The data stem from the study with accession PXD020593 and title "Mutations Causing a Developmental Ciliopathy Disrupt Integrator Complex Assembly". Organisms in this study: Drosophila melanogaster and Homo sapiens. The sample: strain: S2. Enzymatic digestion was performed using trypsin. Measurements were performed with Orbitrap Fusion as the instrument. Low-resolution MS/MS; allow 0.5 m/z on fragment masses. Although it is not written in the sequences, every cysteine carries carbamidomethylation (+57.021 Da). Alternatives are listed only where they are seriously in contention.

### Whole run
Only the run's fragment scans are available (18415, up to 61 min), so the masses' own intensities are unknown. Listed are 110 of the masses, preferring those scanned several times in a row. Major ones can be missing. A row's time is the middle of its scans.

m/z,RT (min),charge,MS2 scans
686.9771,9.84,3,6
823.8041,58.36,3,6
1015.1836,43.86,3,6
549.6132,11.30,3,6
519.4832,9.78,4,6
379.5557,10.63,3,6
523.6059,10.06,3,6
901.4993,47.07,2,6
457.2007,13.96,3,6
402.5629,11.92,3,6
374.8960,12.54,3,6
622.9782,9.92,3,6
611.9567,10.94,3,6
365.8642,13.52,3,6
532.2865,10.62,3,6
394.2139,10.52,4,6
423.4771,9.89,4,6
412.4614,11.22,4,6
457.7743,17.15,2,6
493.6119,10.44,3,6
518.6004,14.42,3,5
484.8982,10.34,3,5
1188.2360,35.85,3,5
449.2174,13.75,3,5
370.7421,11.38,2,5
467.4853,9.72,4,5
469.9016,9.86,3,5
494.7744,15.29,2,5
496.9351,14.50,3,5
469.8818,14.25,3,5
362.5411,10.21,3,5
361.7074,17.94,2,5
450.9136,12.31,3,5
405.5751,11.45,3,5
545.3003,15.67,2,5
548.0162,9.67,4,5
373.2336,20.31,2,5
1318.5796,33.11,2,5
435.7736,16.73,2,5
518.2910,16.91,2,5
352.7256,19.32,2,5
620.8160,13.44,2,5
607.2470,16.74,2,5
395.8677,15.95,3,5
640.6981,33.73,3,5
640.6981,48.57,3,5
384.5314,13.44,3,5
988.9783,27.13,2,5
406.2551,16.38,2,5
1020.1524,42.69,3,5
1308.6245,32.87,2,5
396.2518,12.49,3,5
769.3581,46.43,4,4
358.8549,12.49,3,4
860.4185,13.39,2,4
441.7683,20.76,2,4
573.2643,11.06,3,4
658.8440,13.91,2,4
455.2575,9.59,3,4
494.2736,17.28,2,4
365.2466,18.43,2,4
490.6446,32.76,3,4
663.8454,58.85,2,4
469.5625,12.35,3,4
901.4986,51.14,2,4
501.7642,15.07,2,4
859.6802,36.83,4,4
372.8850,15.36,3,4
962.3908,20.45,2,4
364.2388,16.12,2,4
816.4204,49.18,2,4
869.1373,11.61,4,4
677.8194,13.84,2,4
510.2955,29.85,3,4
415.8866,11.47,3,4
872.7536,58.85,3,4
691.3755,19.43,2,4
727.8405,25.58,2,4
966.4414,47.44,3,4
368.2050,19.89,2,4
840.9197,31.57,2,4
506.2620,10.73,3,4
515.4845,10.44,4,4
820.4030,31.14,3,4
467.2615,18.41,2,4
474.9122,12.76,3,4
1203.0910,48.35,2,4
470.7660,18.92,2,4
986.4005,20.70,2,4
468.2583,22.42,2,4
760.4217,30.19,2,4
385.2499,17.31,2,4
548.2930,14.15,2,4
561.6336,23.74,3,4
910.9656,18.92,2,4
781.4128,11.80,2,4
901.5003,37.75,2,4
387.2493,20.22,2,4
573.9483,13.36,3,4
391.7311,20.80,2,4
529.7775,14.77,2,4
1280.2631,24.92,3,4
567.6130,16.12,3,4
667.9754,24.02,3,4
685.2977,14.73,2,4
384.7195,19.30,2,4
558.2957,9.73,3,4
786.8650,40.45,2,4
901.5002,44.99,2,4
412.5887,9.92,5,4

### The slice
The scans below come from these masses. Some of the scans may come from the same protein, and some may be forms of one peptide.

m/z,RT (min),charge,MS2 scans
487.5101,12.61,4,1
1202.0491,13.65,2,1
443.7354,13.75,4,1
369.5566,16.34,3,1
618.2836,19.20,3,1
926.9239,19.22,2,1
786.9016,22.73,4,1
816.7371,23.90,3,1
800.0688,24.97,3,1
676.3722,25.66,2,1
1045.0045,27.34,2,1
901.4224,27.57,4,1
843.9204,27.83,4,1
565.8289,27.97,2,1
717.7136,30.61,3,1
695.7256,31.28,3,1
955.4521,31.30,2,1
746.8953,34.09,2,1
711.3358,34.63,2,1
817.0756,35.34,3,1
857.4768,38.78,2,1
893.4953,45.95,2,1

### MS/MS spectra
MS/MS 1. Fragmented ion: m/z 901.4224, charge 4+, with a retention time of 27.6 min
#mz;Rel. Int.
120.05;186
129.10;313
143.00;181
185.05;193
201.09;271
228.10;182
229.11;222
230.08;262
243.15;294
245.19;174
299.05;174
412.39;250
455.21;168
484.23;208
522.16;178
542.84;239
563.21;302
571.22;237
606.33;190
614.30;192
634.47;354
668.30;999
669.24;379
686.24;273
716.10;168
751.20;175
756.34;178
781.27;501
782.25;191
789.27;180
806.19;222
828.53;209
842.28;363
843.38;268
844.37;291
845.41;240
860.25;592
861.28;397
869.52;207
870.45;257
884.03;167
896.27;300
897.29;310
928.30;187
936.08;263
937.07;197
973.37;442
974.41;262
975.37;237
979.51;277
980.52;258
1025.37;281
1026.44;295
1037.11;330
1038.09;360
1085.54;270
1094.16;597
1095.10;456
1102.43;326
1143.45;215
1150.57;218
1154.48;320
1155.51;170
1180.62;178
Fragment ions: {"484.23": "y4+", "668.30": "y6+ +PS", "781.27": "y7+ +L", "896.27": "y8+ +D", "1025.37": "y9+ +E", "1154.48": "y10+ +E", "634.47": "y11++ +L", "870.45": "y15++", "936.08": "y16++ +M", "979.51": "y17++ +S", "1037.11": "y18++ +D", "1094.16": "y19++ +N", "1150.57": "y20++ +L", "686.24": "b6+", "860.25": "b8+ +SS", "973.37": "b9+ +L", "1102.43": "b10+ +E", "228.10": "y2-H2O+", "842.28": "b8-H2O+", "571.22": "y5+ or b5+", "669.24": "y6+ isotope", "782.25": "y7+ isotope", "861.28": "b8+ isotope", "974.41": "b9+ isotope", "1155.51": "y10+ isotope"}
Hits:
#1 KLNNTDSSLEGSGLNDSMDLEDLEEDLPSHTVK (99%)
From: SD06626p (Chro, Q8T9D1)

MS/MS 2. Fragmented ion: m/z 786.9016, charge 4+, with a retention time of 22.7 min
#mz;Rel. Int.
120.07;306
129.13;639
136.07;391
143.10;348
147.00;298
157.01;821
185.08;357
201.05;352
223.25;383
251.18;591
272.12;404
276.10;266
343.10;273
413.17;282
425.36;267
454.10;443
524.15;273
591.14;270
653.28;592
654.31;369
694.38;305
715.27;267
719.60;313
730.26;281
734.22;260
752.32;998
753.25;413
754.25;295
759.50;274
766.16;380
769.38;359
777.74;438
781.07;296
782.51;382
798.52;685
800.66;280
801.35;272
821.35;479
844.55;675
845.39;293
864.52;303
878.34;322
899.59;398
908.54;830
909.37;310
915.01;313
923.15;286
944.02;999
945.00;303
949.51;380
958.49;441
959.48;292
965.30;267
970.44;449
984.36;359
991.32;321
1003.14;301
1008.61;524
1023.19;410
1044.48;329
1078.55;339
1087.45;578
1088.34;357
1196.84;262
Fragment ions: {"147.00": "y1+ +K", "276.10": "y2+ +E", "413.17": "y3+ +H", "821.35": "y7+", "984.36": "y8+ +Y", "864.52": "y15++", "970.44": "y17++ +PD", "766.16": "y20+++ +PMK", "1196.84": "y21++ +P", "798.52": "y21+++", "251.18": "b2+ +HL", "524.15": "b5+ +MAA", "653.28": "b6+ +E", "752.32": "b7+ +V", "425.36": "b8++ +P", "129.13": "y1-H2O+", "223.25": "a2+", "782.51": "precursor-H2O++++", "136.07": "Imm-Y", "753.25": "b7+ isotope"}
Hits:
#1 HLMAAEVPPMKPDVLITESTYGTHIHEK (90%)
From: Cleavage and polyadenylation specificity factor 73 (Cpsf73, Q9VE51)

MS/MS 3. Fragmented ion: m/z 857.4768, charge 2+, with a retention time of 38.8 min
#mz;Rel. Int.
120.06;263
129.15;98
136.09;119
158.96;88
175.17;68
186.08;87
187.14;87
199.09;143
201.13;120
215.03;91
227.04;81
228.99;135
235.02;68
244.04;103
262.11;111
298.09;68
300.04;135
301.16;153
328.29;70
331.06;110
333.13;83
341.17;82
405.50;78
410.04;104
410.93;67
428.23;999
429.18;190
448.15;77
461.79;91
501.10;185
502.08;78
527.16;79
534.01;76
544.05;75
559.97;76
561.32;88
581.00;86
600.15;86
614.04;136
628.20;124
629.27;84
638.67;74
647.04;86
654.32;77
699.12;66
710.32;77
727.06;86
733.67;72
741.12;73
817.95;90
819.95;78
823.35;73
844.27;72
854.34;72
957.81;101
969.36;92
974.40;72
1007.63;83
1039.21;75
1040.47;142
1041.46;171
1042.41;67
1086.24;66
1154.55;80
Fragment ions: {"331.06": "y3+ +PSK", "428.23": "y4+ +P", "628.20": "y6+ +SI", "854.34": "y8+ +LL", "969.36": "y9+ +D", "1040.47": "y10+ +A", "262.11": "b2+ +FN", "333.13": "b3+ +A", "448.15": "b4+ +D", "561.32": "b5+ +L", "410.04": "y4-H2O+", "244.04": "b2-H2O+", "544.05": "b5-NH3+", "727.06": "y14++ or b7-H2O+", "429.18": "y4+ isotope"}
Hits:
#1 FNADLLADLLSIPPSK (99%)
From: AT31531p (Liprin-beta, Q9VU88)

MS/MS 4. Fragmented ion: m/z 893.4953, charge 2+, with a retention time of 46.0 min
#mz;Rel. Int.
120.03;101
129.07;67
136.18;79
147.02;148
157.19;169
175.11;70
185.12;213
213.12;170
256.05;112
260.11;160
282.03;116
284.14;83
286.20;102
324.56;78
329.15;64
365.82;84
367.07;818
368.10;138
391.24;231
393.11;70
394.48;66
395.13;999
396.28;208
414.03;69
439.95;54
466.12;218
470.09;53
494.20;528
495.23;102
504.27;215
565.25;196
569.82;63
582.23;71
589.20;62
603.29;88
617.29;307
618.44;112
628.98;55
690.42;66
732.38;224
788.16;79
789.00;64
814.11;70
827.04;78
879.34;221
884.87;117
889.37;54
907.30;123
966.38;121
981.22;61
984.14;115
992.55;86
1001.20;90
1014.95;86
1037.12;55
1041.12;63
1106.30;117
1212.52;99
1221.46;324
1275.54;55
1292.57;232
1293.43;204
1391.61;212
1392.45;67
Fragment ions: {"147.02": "y1+ +K", "260.11": "y2+ +L", "391.24": "y3+ +M", "504.27": "y4+ +L", "617.29": "y5+ +L", "732.38": "y6+ +D", "879.34": "y7+ +F", "992.55": "y8+ +I", "1221.46": "y10+ +DN", "1292.57": "y11+ +A", "1391.61": "y12+ +V", "282.03": "b3+ +(pyro)-QVA", "395.13": "b4+ +I", "494.20": "b5+ +V", "565.25": "b6+ +A", "907.30": "b9+ +DNI", "129.07": "y1-H2O+", "1275.54": "y11-NH3+", "889.37": "b9-H2O+", "367.07": "a4+", "466.12": "a5+", "120.03": "Imm-F", "396.28": "b4+ isotope", "495.23": "b5+ isotope", "618.44": "y5+ isotope", "1293.43": "y11+ isotope", "1392.45": "y12+ isotope"}
Hits:
#1 (pyro)-QVAIVADNIFDLLMLK (99%)
From: Mediator of RNA polymerase II transcription subunit 20 (MED20, P91641)

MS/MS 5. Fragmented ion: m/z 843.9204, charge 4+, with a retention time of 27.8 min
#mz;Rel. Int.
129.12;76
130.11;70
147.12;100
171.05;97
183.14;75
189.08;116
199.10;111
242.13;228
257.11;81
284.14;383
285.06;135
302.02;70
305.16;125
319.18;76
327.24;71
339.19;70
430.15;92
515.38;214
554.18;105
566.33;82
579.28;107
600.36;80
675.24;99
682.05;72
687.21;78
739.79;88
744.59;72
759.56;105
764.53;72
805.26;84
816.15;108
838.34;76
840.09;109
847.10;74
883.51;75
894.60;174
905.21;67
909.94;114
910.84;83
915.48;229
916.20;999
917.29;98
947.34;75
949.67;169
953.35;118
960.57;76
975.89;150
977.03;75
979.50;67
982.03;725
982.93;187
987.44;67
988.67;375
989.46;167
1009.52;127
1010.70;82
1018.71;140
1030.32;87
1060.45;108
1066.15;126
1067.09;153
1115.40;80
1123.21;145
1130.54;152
Fragment ions: {"147.12": "y1+ +K", "305.16": "y3+ +TG", "515.38": "y5+ +PI", "675.24": "y6+ +C", "987.44": "y9+ +AQL", "1115.40": "y10+ +Q", "759.56": "y13++ +HQH", "816.15": "y14++ +I", "1009.52": "y17++ +EEE", "1066.15": "y18++ +L", "1130.54": "y19++ +E", "883.51": "y22+++ +LQM(ox)", "982.03": "y25+++ +PTP", "189.08": "b2+ +ST", "302.02": "b3+ +I", "430.15": "b4+ +Q", "838.34": "b8+", "129.12": "y1-H2O+", "171.05": "b2-H2O+", "284.14": "b3-H2O+", "600.36": "a6+", "916.20": "y8+ or y23+++", "949.67": "y24+++ or b9-NH3+"}
Hits:
#1 STIQPTPLQM(ox)ELEEEIHQHQAQLCPITGK (99%)
From: SD06626p (Chro, Q8T9D1)

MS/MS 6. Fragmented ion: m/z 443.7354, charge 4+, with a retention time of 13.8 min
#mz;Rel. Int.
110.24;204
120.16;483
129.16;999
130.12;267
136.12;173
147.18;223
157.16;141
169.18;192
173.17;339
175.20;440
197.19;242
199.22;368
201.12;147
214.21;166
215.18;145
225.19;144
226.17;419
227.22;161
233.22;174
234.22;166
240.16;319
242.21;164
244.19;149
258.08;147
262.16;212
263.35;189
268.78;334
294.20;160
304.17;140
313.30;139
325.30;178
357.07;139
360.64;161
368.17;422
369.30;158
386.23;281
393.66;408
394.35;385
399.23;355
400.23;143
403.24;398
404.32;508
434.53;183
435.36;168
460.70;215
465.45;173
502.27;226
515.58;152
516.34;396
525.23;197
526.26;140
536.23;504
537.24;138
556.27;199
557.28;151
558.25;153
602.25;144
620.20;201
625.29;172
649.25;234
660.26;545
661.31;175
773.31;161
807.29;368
Fragment ions: {"175.20": "y1+ +R", "262.16": "y2+ +S", "399.23": "y3+ +H", "536.23": "y4+ +H", "268.78": "y4++", "649.25": "y5+ +I", "325.30": "y5++", "807.29": "y7+ +SA", "404.32": "y7++", "460.70": "y8++ +I", "258.08": "b2+ +EQ", "386.23": "b3+ +Q", "368.17": "b3-H2O+", "110.24": "Imm-H", "537.24": "y4+ isotope"}
Hits:
#1 EQQPQIQISAIHHSR (99%)
From: CDK2-associated protein 1, isoform B (CDK2AP1, M9PEA2)

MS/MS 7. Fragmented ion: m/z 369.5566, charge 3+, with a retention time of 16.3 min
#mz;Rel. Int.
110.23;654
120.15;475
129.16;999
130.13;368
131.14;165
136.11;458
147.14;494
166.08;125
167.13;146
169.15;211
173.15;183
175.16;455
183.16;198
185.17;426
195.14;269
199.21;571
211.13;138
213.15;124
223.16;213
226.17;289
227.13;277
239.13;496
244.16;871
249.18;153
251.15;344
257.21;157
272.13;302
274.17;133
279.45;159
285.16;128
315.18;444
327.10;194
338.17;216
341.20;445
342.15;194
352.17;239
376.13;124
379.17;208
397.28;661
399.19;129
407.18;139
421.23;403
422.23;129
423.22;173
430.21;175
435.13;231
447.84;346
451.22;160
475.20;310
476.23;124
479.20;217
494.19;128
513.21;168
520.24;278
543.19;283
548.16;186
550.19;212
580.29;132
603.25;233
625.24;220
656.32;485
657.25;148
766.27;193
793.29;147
Fragment ions: {"147.14": "y1+ +K", "244.16": "y2+ +P", "315.18": "y3+ +A", "430.21": "y4+ +D", "272.13": "y5++ +L", "656.32": "y6+ +L", "447.84": "y8++ +TH", "213.15": "b2+ +IV", "451.22": "b4+ +TH", "129.16": "y1-H2O+", "195.14": "b2-H2O+", "185.17": "a2+", "226.17": "y2-H2O+ or b4++", "423.22": "a4+ or b8-H2O++", "110.23": "Imm-H", "657.25": "y6+ isotope"}
Hits:
#1 IVTHLLDAPK (99%)
From: RNA helicase (Mtr4, Q9Y134)

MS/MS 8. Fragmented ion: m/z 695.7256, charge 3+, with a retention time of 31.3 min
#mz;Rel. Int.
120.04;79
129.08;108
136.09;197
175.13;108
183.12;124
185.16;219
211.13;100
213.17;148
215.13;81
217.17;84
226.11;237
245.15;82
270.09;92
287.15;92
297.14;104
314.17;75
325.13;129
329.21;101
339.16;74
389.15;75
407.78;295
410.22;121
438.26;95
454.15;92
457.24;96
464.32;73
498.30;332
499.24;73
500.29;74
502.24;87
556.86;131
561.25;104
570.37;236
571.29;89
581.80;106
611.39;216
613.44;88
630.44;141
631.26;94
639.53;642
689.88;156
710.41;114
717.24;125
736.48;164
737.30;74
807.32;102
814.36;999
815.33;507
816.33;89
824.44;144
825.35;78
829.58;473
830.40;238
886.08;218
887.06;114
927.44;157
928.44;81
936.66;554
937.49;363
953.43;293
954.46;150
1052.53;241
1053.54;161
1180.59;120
Fragment ions: {"175.13": "y1+ +R", "329.21": "y3+ +PG", "457.24": "y4+ +Q", "570.37": "y5+ +L", "717.24": "y6+ +F", "814.36": "y7+ +P", "407.78": "y7++", "464.32": "y8++ +L", "829.58": "y14++", "886.08": "y15++ +I", "297.14": "b2-H2O+", "410.22": "b3-H2O+", "287.15": "a2+", "927.44": "y8+ or b15++", "689.88": "precursor-H2O+++", "120.04": "Imm-F", "136.09": "Imm-Y", "571.29": "y5+ isotope", "815.33": "y7+ isotope"}
Hits:
#1 QWITKPQYLLPFLQPGR (99%)
From: RNA helicase (Mtr4, Q9Y134)

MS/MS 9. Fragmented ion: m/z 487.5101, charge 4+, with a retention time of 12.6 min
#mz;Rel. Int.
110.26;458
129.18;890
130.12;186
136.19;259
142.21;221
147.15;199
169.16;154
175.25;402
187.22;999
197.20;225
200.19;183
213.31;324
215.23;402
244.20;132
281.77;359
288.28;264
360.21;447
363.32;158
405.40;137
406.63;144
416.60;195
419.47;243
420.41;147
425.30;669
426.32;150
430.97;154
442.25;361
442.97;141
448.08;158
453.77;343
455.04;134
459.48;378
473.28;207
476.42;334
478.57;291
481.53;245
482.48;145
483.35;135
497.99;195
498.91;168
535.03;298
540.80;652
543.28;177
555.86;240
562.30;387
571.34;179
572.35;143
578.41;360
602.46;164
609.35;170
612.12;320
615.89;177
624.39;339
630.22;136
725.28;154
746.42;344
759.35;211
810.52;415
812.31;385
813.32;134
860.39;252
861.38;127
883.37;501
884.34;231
Fragment ions: {"175.25": "y1+ +R", "288.28": "y2+ +I", "425.30": "y3+ +H", "213.31": "y3++", "562.30": "y4+ +H", "281.77": "y4++", "725.28": "y5+ +Y", "363.32": "y5++", "812.31": "y6+ +S", "883.37": "y7+ +A", "442.25": "y7++", "555.86": "y9++ +NI", "624.39": "y10++ +H", "746.42": "y12++ +DE", "810.52": "y13++ +K", "540.80": "y13+++", "578.41": "y14+++ +I", "215.23": "b2+ +LT", "571.34": "b5+ +IKD", "419.47": "b7++ +EH", "476.42": "b8++ +N", "197.20": "b2-H2O+", "187.22": "a2+", "612.12": "b11++ or y15+++", "110.26": "Imm-H", "136.19": "Imm-Y", "426.32": "y3+ isotope", "813.32": "y6+ isotope", "884.34": "y7+ isotope"}
Hits:
#1 LTIKDEHNIASYHHIR (99%)
From: RNA helicase (Mtr4, Q9Y134)

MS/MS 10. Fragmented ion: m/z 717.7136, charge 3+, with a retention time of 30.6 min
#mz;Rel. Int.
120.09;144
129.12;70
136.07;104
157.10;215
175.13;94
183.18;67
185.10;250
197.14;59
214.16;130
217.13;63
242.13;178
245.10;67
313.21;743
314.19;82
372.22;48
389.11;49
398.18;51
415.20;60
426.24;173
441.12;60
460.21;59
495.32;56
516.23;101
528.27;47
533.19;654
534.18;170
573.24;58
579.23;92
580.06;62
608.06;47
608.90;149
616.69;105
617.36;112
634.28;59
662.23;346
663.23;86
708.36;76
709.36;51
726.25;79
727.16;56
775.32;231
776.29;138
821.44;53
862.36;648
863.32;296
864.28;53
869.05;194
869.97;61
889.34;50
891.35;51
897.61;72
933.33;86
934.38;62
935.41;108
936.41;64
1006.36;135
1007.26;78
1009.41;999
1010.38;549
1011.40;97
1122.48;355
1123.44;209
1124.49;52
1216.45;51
Fragment ions: {"175.13": "y1+ +R", "891.35": "y7+", "1006.36": "y8+ +D", "1216.45": "y10+ +PI", "608.90": "y10++", "869.05": "y15++", "897.61": "y16++ +G", "245.10": "b2+ +FP", "415.20": "b4+ +LG", "708.36": "b7+ +PPV", "821.44": "b8+ +L", "935.41": "b9+ +N", "573.24": "b11++ +PI", "157.10": "y1-H2O+", "217.13": "a2+", "120.09": "Imm-F", "936.41": "b9+ isotope", "1007.26": "y8+ isotope"}
Hits:
#1 FPLGPPVLNPIDDMNIKDR (90%)
From: RNA helicase (Mtr4, Q9Y134)

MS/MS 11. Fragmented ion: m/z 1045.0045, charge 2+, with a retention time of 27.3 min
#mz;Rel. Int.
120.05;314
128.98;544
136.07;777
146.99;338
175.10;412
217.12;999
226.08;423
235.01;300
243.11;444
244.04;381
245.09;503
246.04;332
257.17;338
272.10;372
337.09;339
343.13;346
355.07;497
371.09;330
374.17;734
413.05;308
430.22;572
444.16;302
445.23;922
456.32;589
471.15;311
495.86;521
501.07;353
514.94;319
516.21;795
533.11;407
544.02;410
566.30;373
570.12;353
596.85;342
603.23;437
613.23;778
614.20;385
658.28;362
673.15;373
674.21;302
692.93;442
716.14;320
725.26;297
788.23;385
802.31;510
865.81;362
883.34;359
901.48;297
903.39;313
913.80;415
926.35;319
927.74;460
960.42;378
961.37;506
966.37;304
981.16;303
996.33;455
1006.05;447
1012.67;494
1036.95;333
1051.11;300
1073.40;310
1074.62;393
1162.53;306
Fragment ions: {"146.99": "y1+ +K", "343.13": "y3+ +PV", "430.22": "y4+ +S", "802.31": "y7+ +ENE", "514.94": "y9++ +LL", "245.09": "b2+ +ML", "374.17": "b3+ +E", "445.23": "b4+ +A", "217.12": "a2+"}
Hits:
#1 MLEAVGTEDDLLENESPVK (99%)
From: LD08056p (sip2, Q7KTL5)

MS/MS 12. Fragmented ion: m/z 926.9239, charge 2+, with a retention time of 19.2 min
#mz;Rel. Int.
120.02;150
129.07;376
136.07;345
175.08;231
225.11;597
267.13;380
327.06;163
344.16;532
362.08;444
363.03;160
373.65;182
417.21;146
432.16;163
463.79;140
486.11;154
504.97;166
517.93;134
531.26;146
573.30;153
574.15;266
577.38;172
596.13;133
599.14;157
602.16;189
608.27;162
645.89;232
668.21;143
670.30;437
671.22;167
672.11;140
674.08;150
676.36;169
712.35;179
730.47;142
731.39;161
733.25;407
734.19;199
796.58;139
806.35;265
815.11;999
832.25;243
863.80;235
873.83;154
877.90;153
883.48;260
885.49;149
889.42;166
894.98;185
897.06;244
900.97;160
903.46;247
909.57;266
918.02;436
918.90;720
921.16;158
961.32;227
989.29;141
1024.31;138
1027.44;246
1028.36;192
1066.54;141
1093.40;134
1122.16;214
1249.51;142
Fragment ions: {"175.08": "y1+ +R", "417.21": "y3+ +LE", "531.26": "y4+ +N", "602.16": "y5+ +A", "733.25": "y6+ +M", "832.25": "y7+ +V", "961.32": "y8+ +E", "574.15": "y9++ +W", "815.11": "y13++", "883.48": "y14++ +H", "225.11": "b2+ +SH", "362.08": "b3+ +H", "344.16": "b3-H2O+", "918.02": "precursor-H2O++", "918.90": "precursor-NH3++", "734.19": "y6+ isotope"}
Hits:
#1 SHHENTWEVMANLER (99%)
From: SD06626p (Chro, Q8T9D1)

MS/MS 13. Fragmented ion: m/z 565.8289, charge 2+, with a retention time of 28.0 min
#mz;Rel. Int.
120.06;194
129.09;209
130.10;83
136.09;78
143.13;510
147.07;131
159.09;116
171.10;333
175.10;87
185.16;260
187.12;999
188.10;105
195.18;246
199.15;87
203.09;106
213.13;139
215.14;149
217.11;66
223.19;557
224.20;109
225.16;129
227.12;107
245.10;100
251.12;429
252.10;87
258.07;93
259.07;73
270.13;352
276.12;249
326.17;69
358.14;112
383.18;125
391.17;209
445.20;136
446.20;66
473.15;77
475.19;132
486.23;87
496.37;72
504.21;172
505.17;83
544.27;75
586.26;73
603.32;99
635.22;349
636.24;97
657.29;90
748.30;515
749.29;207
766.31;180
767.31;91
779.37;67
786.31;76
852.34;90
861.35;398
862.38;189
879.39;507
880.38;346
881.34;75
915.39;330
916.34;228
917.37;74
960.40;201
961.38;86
Fragment ions: {"147.07": "y1+ +K", "276.12": "y2+ +E", "391.17": "y3+ +D", "504.21": "y4+ +I", "635.22": "y5+ +M", "748.30": "y6+ +L", "861.35": "y7+ +I", "960.40": "y8+ +V", "171.10": "b2+ +GI", "270.13": "b3+ +V", "383.18": "b4+ +I", "496.37": "b5+ +L", "129.09": "y1-H2O+", "258.07": "y2-H2O+", "486.23": "y4-H2O+", "143.13": "a2+", "636.24": "y5+ isotope", "749.29": "y6+ isotope", "862.38": "y7+ isotope", "961.38": "y8+ isotope"}
Hits:
#1 GIVILMIDEK (99%)
From: RNA helicase (Mtr4, Q9Y134)

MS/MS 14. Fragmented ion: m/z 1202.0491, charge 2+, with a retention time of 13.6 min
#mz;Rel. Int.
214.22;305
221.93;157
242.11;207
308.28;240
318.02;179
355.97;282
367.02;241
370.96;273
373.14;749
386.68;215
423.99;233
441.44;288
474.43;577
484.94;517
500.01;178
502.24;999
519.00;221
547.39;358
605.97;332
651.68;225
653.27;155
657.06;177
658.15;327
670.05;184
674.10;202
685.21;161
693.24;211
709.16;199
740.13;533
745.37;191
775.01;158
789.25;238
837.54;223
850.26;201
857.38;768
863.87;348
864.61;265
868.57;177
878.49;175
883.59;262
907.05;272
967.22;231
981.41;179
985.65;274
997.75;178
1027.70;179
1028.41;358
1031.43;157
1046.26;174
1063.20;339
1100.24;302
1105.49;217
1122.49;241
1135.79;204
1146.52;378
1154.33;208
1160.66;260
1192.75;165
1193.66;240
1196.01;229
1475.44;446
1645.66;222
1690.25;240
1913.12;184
Fragment ions: {"373.14": "y3+ +PTR", "502.24": "y4+ +E", "1031.43": "y9+", "1146.52": "y10+ +D", "1475.44": "y13+ +VDD", "1645.66": "y15+ +VA", "242.11": "b2+ +LK", "857.38": "b8+", "1027.70": "b10+ +AV", "214.22": "a2+"}
Hits:
#1 LKQEASTVAVDDDNNADDEPTR (90%)
From: RNA helicase (Mtr4, Q9Y134)

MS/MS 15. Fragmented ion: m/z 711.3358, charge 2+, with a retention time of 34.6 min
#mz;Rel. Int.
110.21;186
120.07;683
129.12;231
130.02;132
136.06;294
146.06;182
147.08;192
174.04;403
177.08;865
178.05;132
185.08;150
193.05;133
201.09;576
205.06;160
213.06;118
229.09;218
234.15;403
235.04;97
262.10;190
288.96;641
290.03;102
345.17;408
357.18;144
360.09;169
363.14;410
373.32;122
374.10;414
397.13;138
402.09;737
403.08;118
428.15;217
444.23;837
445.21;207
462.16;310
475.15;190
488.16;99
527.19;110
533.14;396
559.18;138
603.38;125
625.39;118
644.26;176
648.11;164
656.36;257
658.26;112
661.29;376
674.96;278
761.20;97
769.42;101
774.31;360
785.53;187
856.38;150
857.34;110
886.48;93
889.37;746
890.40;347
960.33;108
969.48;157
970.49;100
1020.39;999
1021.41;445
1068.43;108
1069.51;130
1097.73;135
Fragment ions: {"147.08": "y1+ +K", "234.15": "y2+ +S", "363.14": "y3+ +E", "462.16": "y4+ +V", "661.29": "y6+ +QA", "774.31": "y7+ +I", "889.37": "y8+ +D", "1020.39": "y9+ +M", "174.04": "b1+ +(ac)-M", "288.96": "b2+ +D", "402.09": "b3+ +I", "648.11": "b5+ +MD", "761.20": "b6+ +I", "960.33": "b8+ +QA", "644.26": "y6-NH3+", "146.06": "a1+", "374.10": "a3+", "533.14": "b4+ or y5+", "403.08": "b3+ isotope", "890.40": "y8+ isotope", "1021.41": "y9+ isotope"}
Hits:
#1 (ac)-MDIMDIQAVESK (99%)
From: CDK2-associated protein 1, isoform B (CDK2AP1, M9PEA2)

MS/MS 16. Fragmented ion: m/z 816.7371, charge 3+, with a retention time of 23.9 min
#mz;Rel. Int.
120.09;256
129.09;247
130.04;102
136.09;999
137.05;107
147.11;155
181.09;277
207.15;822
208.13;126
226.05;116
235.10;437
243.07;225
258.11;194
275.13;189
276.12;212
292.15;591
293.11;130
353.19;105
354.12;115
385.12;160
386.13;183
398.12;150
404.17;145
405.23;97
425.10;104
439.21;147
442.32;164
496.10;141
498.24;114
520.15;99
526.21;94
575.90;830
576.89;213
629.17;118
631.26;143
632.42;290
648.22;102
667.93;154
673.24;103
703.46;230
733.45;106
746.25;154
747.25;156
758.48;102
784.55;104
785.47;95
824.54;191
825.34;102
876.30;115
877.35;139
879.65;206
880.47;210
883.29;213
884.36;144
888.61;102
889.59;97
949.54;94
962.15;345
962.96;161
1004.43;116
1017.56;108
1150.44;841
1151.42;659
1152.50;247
Fragment ions: {"147.11": "y1+ +K", "275.13": "y2+ +Q", "404.17": "y3+ +E", "631.26": "y5+ +QV", "746.25": "y6+ +D", "883.29": "y7+ +H", "442.32": "y7++", "1150.44": "y10+ +PGL", "575.90": "y10++", "632.42": "y11++ +L", "667.93": "y12++ +A", "703.46": "y13++ +A", "824.54": "y15++ +NQ", "888.61": "y16++ +Q", "962.15": "y17++ +F", "235.10": "b2+ +SF", "398.12": "b3+ +Y", "526.21": "b4+ +Q", "673.24": "b5+ +F", "258.11": "y2-NH3+", "386.13": "y3-H2O+", "207.15": "a2+", "120.09": "Imm-F", "136.09": "Imm-Y", "884.36": "y7+ isotope", "1151.42": "y10+ isotope"}
Hits:
#1 SFYQFQNQAALPGLHDQVEQK (99%)
From: RNA helicase (Mtr4, Q9Y134)

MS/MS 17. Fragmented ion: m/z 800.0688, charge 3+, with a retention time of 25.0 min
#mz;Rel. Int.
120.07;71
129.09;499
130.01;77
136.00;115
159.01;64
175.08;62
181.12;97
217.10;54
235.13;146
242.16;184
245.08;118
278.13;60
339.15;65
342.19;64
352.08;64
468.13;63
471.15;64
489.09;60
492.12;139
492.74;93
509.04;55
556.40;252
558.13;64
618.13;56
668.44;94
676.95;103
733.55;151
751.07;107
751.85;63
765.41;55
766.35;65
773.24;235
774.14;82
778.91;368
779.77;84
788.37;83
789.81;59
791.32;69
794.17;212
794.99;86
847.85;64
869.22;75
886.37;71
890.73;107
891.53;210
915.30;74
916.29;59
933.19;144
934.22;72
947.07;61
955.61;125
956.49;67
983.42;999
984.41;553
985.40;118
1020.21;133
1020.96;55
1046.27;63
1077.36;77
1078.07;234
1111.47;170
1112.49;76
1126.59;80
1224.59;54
Fragment ions: {"175.08": "y1+ +R", "773.24": "y8+", "886.37": "y9+ +L", "983.42": "y10+ +P", "492.12": "y10++", "1111.47": "y11+ +K", "556.40": "y11++", "1224.59": "y12+ +I", "676.95": "y13++ +Q", "733.55": "y14++ +L", "789.81": "y15++ +L", "847.85": "y16++ +D", "890.73": "y17++ +S", "955.61": "y18++ +E", "1020.21": "y19++ +E", "1077.36": "y20++ +D", "751.07": "y21+++ +P", "489.09": "b4+", "618.13": "b5+ +E", "933.19": "b8+ +SDL", "1046.27": "b9+ +L", "915.30": "b8-H2O+", "245.08": "b2+ or b4++", "794.17": "precursor-H2O+++", "774.14": "y8+ isotope", "934.22": "b8+ isotope", "984.41": "y10+ isotope"}
Hits:
#1 M(ox)PDEESDLLQIKPLGAGQEVGR (99%)
From: Cleavage and polyadenylation specificity factor 73 (Cpsf73, Q9VE51)

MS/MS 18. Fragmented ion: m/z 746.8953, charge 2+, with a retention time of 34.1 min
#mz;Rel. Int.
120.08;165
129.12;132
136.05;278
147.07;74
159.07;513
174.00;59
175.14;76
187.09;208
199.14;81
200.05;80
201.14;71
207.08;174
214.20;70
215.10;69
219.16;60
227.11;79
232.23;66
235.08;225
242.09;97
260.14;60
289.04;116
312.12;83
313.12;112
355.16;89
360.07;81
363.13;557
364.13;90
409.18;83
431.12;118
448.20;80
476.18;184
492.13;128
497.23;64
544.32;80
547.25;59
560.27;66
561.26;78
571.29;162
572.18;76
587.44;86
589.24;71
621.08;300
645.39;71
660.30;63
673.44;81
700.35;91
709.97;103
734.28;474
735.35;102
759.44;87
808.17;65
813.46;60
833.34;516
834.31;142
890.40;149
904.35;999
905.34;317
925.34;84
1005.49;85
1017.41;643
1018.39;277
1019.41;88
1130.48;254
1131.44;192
Fragment ions: {"175.14": "y1+ +R", "232.23": "y2+ +G", "492.13": "y4+ +EM", "621.08": "y5+ +E", "734.28": "y6+ +I", "833.34": "y7+ +V", "904.35": "y8+ +A", "1017.41": "y9+ +L", "235.08": "b2+ +YA", "476.18": "b4+ +QL", "589.24": "b5+ +L", "660.30": "b6+ +A", "759.44": "b7+ +V", "214.20": "y2-H2O+", "571.29": "b5-H2O+", "207.08": "a2+", "448.20": "a4+", "561.26": "a5+", "363.13": "y3+ or b3+", "1130.48": "b10+ or y10+", "735.35": "y6+ isotope", "834.31": "y7+ isotope", "905.34": "y8+ isotope", "1018.39": "y9+ isotope"}
Hits:
#1 YAQLLAVIEEMGR (99%)
From: CDK2-associated protein 1, isoform B (CDK2AP1, M9PEA2)

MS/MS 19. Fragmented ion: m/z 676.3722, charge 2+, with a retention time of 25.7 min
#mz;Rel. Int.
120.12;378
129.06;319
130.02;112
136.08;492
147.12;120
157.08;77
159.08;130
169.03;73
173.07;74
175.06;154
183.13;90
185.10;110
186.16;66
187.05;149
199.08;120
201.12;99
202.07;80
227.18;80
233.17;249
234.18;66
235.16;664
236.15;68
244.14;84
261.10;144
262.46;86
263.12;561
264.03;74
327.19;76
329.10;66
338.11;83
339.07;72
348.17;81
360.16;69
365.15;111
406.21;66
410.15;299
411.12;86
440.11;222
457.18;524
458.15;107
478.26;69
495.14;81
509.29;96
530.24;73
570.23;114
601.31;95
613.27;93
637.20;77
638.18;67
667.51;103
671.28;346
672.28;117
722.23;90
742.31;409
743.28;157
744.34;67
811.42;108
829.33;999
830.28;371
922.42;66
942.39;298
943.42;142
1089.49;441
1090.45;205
Fragment ions: {"175.06": "y1+ +R", "360.16": "y3+ +NA", "457.18": "y4+ +P", "570.23": "y5+ +I", "671.28": "y6+ +T", "742.31": "y7+ +A", "829.33": "y8+ +S", "942.39": "y9+ +L", "1089.49": "y10+ +F", "263.12": "b2+ +YV", "410.15": "b3+ +F", "157.08": "y1-H2O+", "440.11": "y4-NH3+", "327.19": "y6-H2O++", "406.21": "y8-H2O++", "235.16": "a2+", "495.14": "a4+", "667.51": "precursor-H2O++", "120.12": "Imm-F", "411.12": "b3+ isotope", "458.15": "y4+ isotope", "672.28": "y6+ isotope", "743.28": "y7+ isotope", "830.28": "y8+ isotope", "943.42": "y9+ isotope", "1090.45": "y10+ isotope"}
Hits:
#1 YVFLSATIPNAR (99%)
From: RNA helicase (Mtr4, Q9Y134)

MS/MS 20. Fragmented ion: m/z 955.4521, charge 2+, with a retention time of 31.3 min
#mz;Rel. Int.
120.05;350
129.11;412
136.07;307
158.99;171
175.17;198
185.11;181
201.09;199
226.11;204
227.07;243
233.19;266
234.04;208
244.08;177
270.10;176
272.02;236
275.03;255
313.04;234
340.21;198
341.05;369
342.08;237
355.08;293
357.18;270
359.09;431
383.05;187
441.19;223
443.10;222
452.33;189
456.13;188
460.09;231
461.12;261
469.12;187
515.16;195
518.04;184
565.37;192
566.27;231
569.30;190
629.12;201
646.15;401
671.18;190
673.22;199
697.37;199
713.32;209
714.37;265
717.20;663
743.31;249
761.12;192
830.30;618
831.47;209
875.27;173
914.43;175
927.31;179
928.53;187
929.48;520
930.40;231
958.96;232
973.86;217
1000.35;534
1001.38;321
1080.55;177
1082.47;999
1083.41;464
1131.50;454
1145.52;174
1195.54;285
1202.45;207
Fragment ions: {"275.03": "y3+ +AGK", "461.12": "y5+ +GE", "646.15": "y7+ +NA", "717.20": "y8+ +A", "830.30": "y9+ +L", "929.48": "y10+ +V", "1000.35": "y11+ +A", "1131.50": "y12+ +M", "566.27": "y12++", "1202.45": "y13+ +A", "359.09": "b3+ +EDN", "443.10": "y5-H2O+", "515.16": "y6-NH3+", "629.12": "y7-NH3+", "341.05": "b3-H2O+", "761.12": "b7-H2O+", "120.05": "Imm-F", "831.47": "y9+ isotope", "930.40": "y10+ isotope", "1001.38": "y11+ isotope"}
Hits:
#1 EDNFTTAMAVLANAGEAGK (98%)
From: RNA helicase (Mtr4, Q9Y134)

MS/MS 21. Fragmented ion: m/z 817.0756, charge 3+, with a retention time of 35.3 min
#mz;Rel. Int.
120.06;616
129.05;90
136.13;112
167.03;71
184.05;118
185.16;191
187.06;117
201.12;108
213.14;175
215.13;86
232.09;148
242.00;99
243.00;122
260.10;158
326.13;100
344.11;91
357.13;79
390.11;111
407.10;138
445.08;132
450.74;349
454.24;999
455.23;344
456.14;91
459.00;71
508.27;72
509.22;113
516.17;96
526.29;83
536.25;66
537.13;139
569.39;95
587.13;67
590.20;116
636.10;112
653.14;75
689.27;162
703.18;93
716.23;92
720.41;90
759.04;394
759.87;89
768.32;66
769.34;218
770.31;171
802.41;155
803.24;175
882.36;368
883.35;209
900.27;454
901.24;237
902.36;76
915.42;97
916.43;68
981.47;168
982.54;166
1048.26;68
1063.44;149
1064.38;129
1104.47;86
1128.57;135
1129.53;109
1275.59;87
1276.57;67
Fragment ions: {"243.00": "y2+ +SH", "344.11": "y3+ +T", "445.08": "y4+ +T", "516.17": "y5+ +A", "587.13": "y6+ +A", "716.23": "y7+ +E", "803.24": "y8+ +S", "900.27": "y9+ +P", "450.74": "y9++", "653.14": "y13++", "768.32": "y15++ +TE", "213.14": "b2+ +VI", "326.13": "b3+ +L", "689.27": "b6+ +EYA", "802.41": "b7+ +L", "915.42": "b8+ +I", "185.16": "a2+", "1104.47": "y11+ or b21++", "120.06": "Imm-F", "901.24": "y9+ isotope"}
Hits:
#1 VILEYALITEAEGFPSEAATTSH (99%)
From: Protein yippee (Ype, Q9XZF0)

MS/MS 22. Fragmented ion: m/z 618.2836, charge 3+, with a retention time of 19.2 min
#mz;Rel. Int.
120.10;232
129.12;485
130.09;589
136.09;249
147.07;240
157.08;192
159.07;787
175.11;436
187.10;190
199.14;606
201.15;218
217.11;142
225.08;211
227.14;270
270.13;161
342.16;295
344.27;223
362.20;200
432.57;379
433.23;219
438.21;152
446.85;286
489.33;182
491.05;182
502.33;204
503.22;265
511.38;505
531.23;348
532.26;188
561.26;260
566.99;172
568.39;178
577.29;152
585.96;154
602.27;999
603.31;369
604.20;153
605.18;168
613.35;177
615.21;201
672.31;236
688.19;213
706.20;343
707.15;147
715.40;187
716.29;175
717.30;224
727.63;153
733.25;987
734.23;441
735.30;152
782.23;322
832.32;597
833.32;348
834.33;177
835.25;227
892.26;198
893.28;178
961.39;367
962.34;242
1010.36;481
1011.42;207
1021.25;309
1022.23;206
The same neutral mass as scan 12, in a different charge state and at about the same time. The peaks in common include that scan's b2+, b3+, y1+, y4+, y5+, y6+, y7+ and y8+.
Fragment ions: {"175.11": "y1+ +R", "531.23": "y4+ +NLE", "602.27": "y5+ +A", "733.25": "y6+ +M", "832.32": "y7+ +V", "961.39": "y8+ +E", "225.08": "b2+ +SH", "362.20": "b3+ +H", "491.05": "b4+ +E", "605.18": "b5+ +N", "706.20": "b6+ +T", "892.26": "b7+ +W", "446.85": "b7++", "1021.25": "b8+ +E", "511.38": "b8++", "157.08": "y1-H2O+", "688.19": "b6-H2O+", "502.33": "b8-H2O++", "159.07": "Imm-W", "603.31": "y5+ isotope", "707.15": "b6+ isotope", "734.23": "y6+ isotope", "833.32": "y7+ isotope", "962.34": "y8+ isotope", "1022.23": "b8+ isotope"}
Hits:
#1 SHHENTWEVMANLER (99%)
From: SD06626p (Chro, Q8T9D1)

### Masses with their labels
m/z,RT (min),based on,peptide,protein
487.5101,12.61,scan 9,LTIKDEHNIASYHHIR,Mtr4
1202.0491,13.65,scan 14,LKQEASTVAVDDDNNADDEPTR,Mtr4
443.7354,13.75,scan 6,EQQPQIQISAIHHSR,CDK2AP1
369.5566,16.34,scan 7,IVTHLLDAPK,Mtr4
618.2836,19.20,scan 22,SHHENTWEVMANLER,Chro
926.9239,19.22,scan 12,SHHENTWEVMANLER,Chro
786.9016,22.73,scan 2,HLMAAEVPPMKPDVLITESTYGTHIHEK,Cpsf73
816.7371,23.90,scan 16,SFYQFQNQAALPGLHDQVEQK,Mtr4
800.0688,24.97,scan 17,M(ox)PDEESDLLQIKPLGAGQEVGR,Cpsf73
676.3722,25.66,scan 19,YVFLSATIPNAR,Mtr4
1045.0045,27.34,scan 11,MLEAVGTEDDLLENESPVK,sip2
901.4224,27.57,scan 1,KLNNTDSSLEGSGLNDSMDLEDLEEDLPSHTVK,Chro
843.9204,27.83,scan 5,STIQPTPLQM(ox)ELEEEIHQHQAQLCPITGK,Chro
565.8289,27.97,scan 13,GIVILMIDEK,Mtr4
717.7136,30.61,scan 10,FPLGPPVLNPIDDMNIKDR,Mtr4
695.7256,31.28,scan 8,QWITKPQYLLPFLQPGR,Mtr4
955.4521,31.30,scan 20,EDNFTTAMAVLANAGEAGK,Mtr4
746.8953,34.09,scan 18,YAQLLAVIEEMGR,CDK2AP1
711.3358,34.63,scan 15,(ac)-MDIMDIQAVESK,CDK2AP1
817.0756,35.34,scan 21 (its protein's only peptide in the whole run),VILEYALITEAEGFPSEAATTSH,Ype (rests on one peptide)
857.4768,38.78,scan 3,FNADLLADLLSIPPSK,Liprin-beta
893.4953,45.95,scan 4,(pyro)-QVAIVADNIFDLLMLK,MED20

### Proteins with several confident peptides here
- Scans 1, 5, 12 and 22: 3 peptides of SD06626p (Chro, Q8T9D1). These scans cover residues 248-262, 373-405 and 681-709 of its 926 residues.
- Scans 2 and 17: 2 peptides of Cleavage and polyadenylation specificity factor 73 (Cpsf73, Q9VE51). These scans cover residues 10-31 and 193-220 of its 684 residues.
- Scans 6, 15 and 18: 3 peptides of CDK2-associated protein 1, isoform B (CDK2AP1, M9PEA2). These scans cover residues 1-12, 40-54 and 229-241 of its 295 residues.
- Scans 7, 8, 9, 10, 13, 14, 16, 19 and 20: 9 peptides of RNA helicase (Mtr4, Q9Y134). These scans cover residues 73-94, 111-120, 291-302, 352-370, 549-558, 604-624, 631-646, 658-674 and 783-801 of its 1055 residues.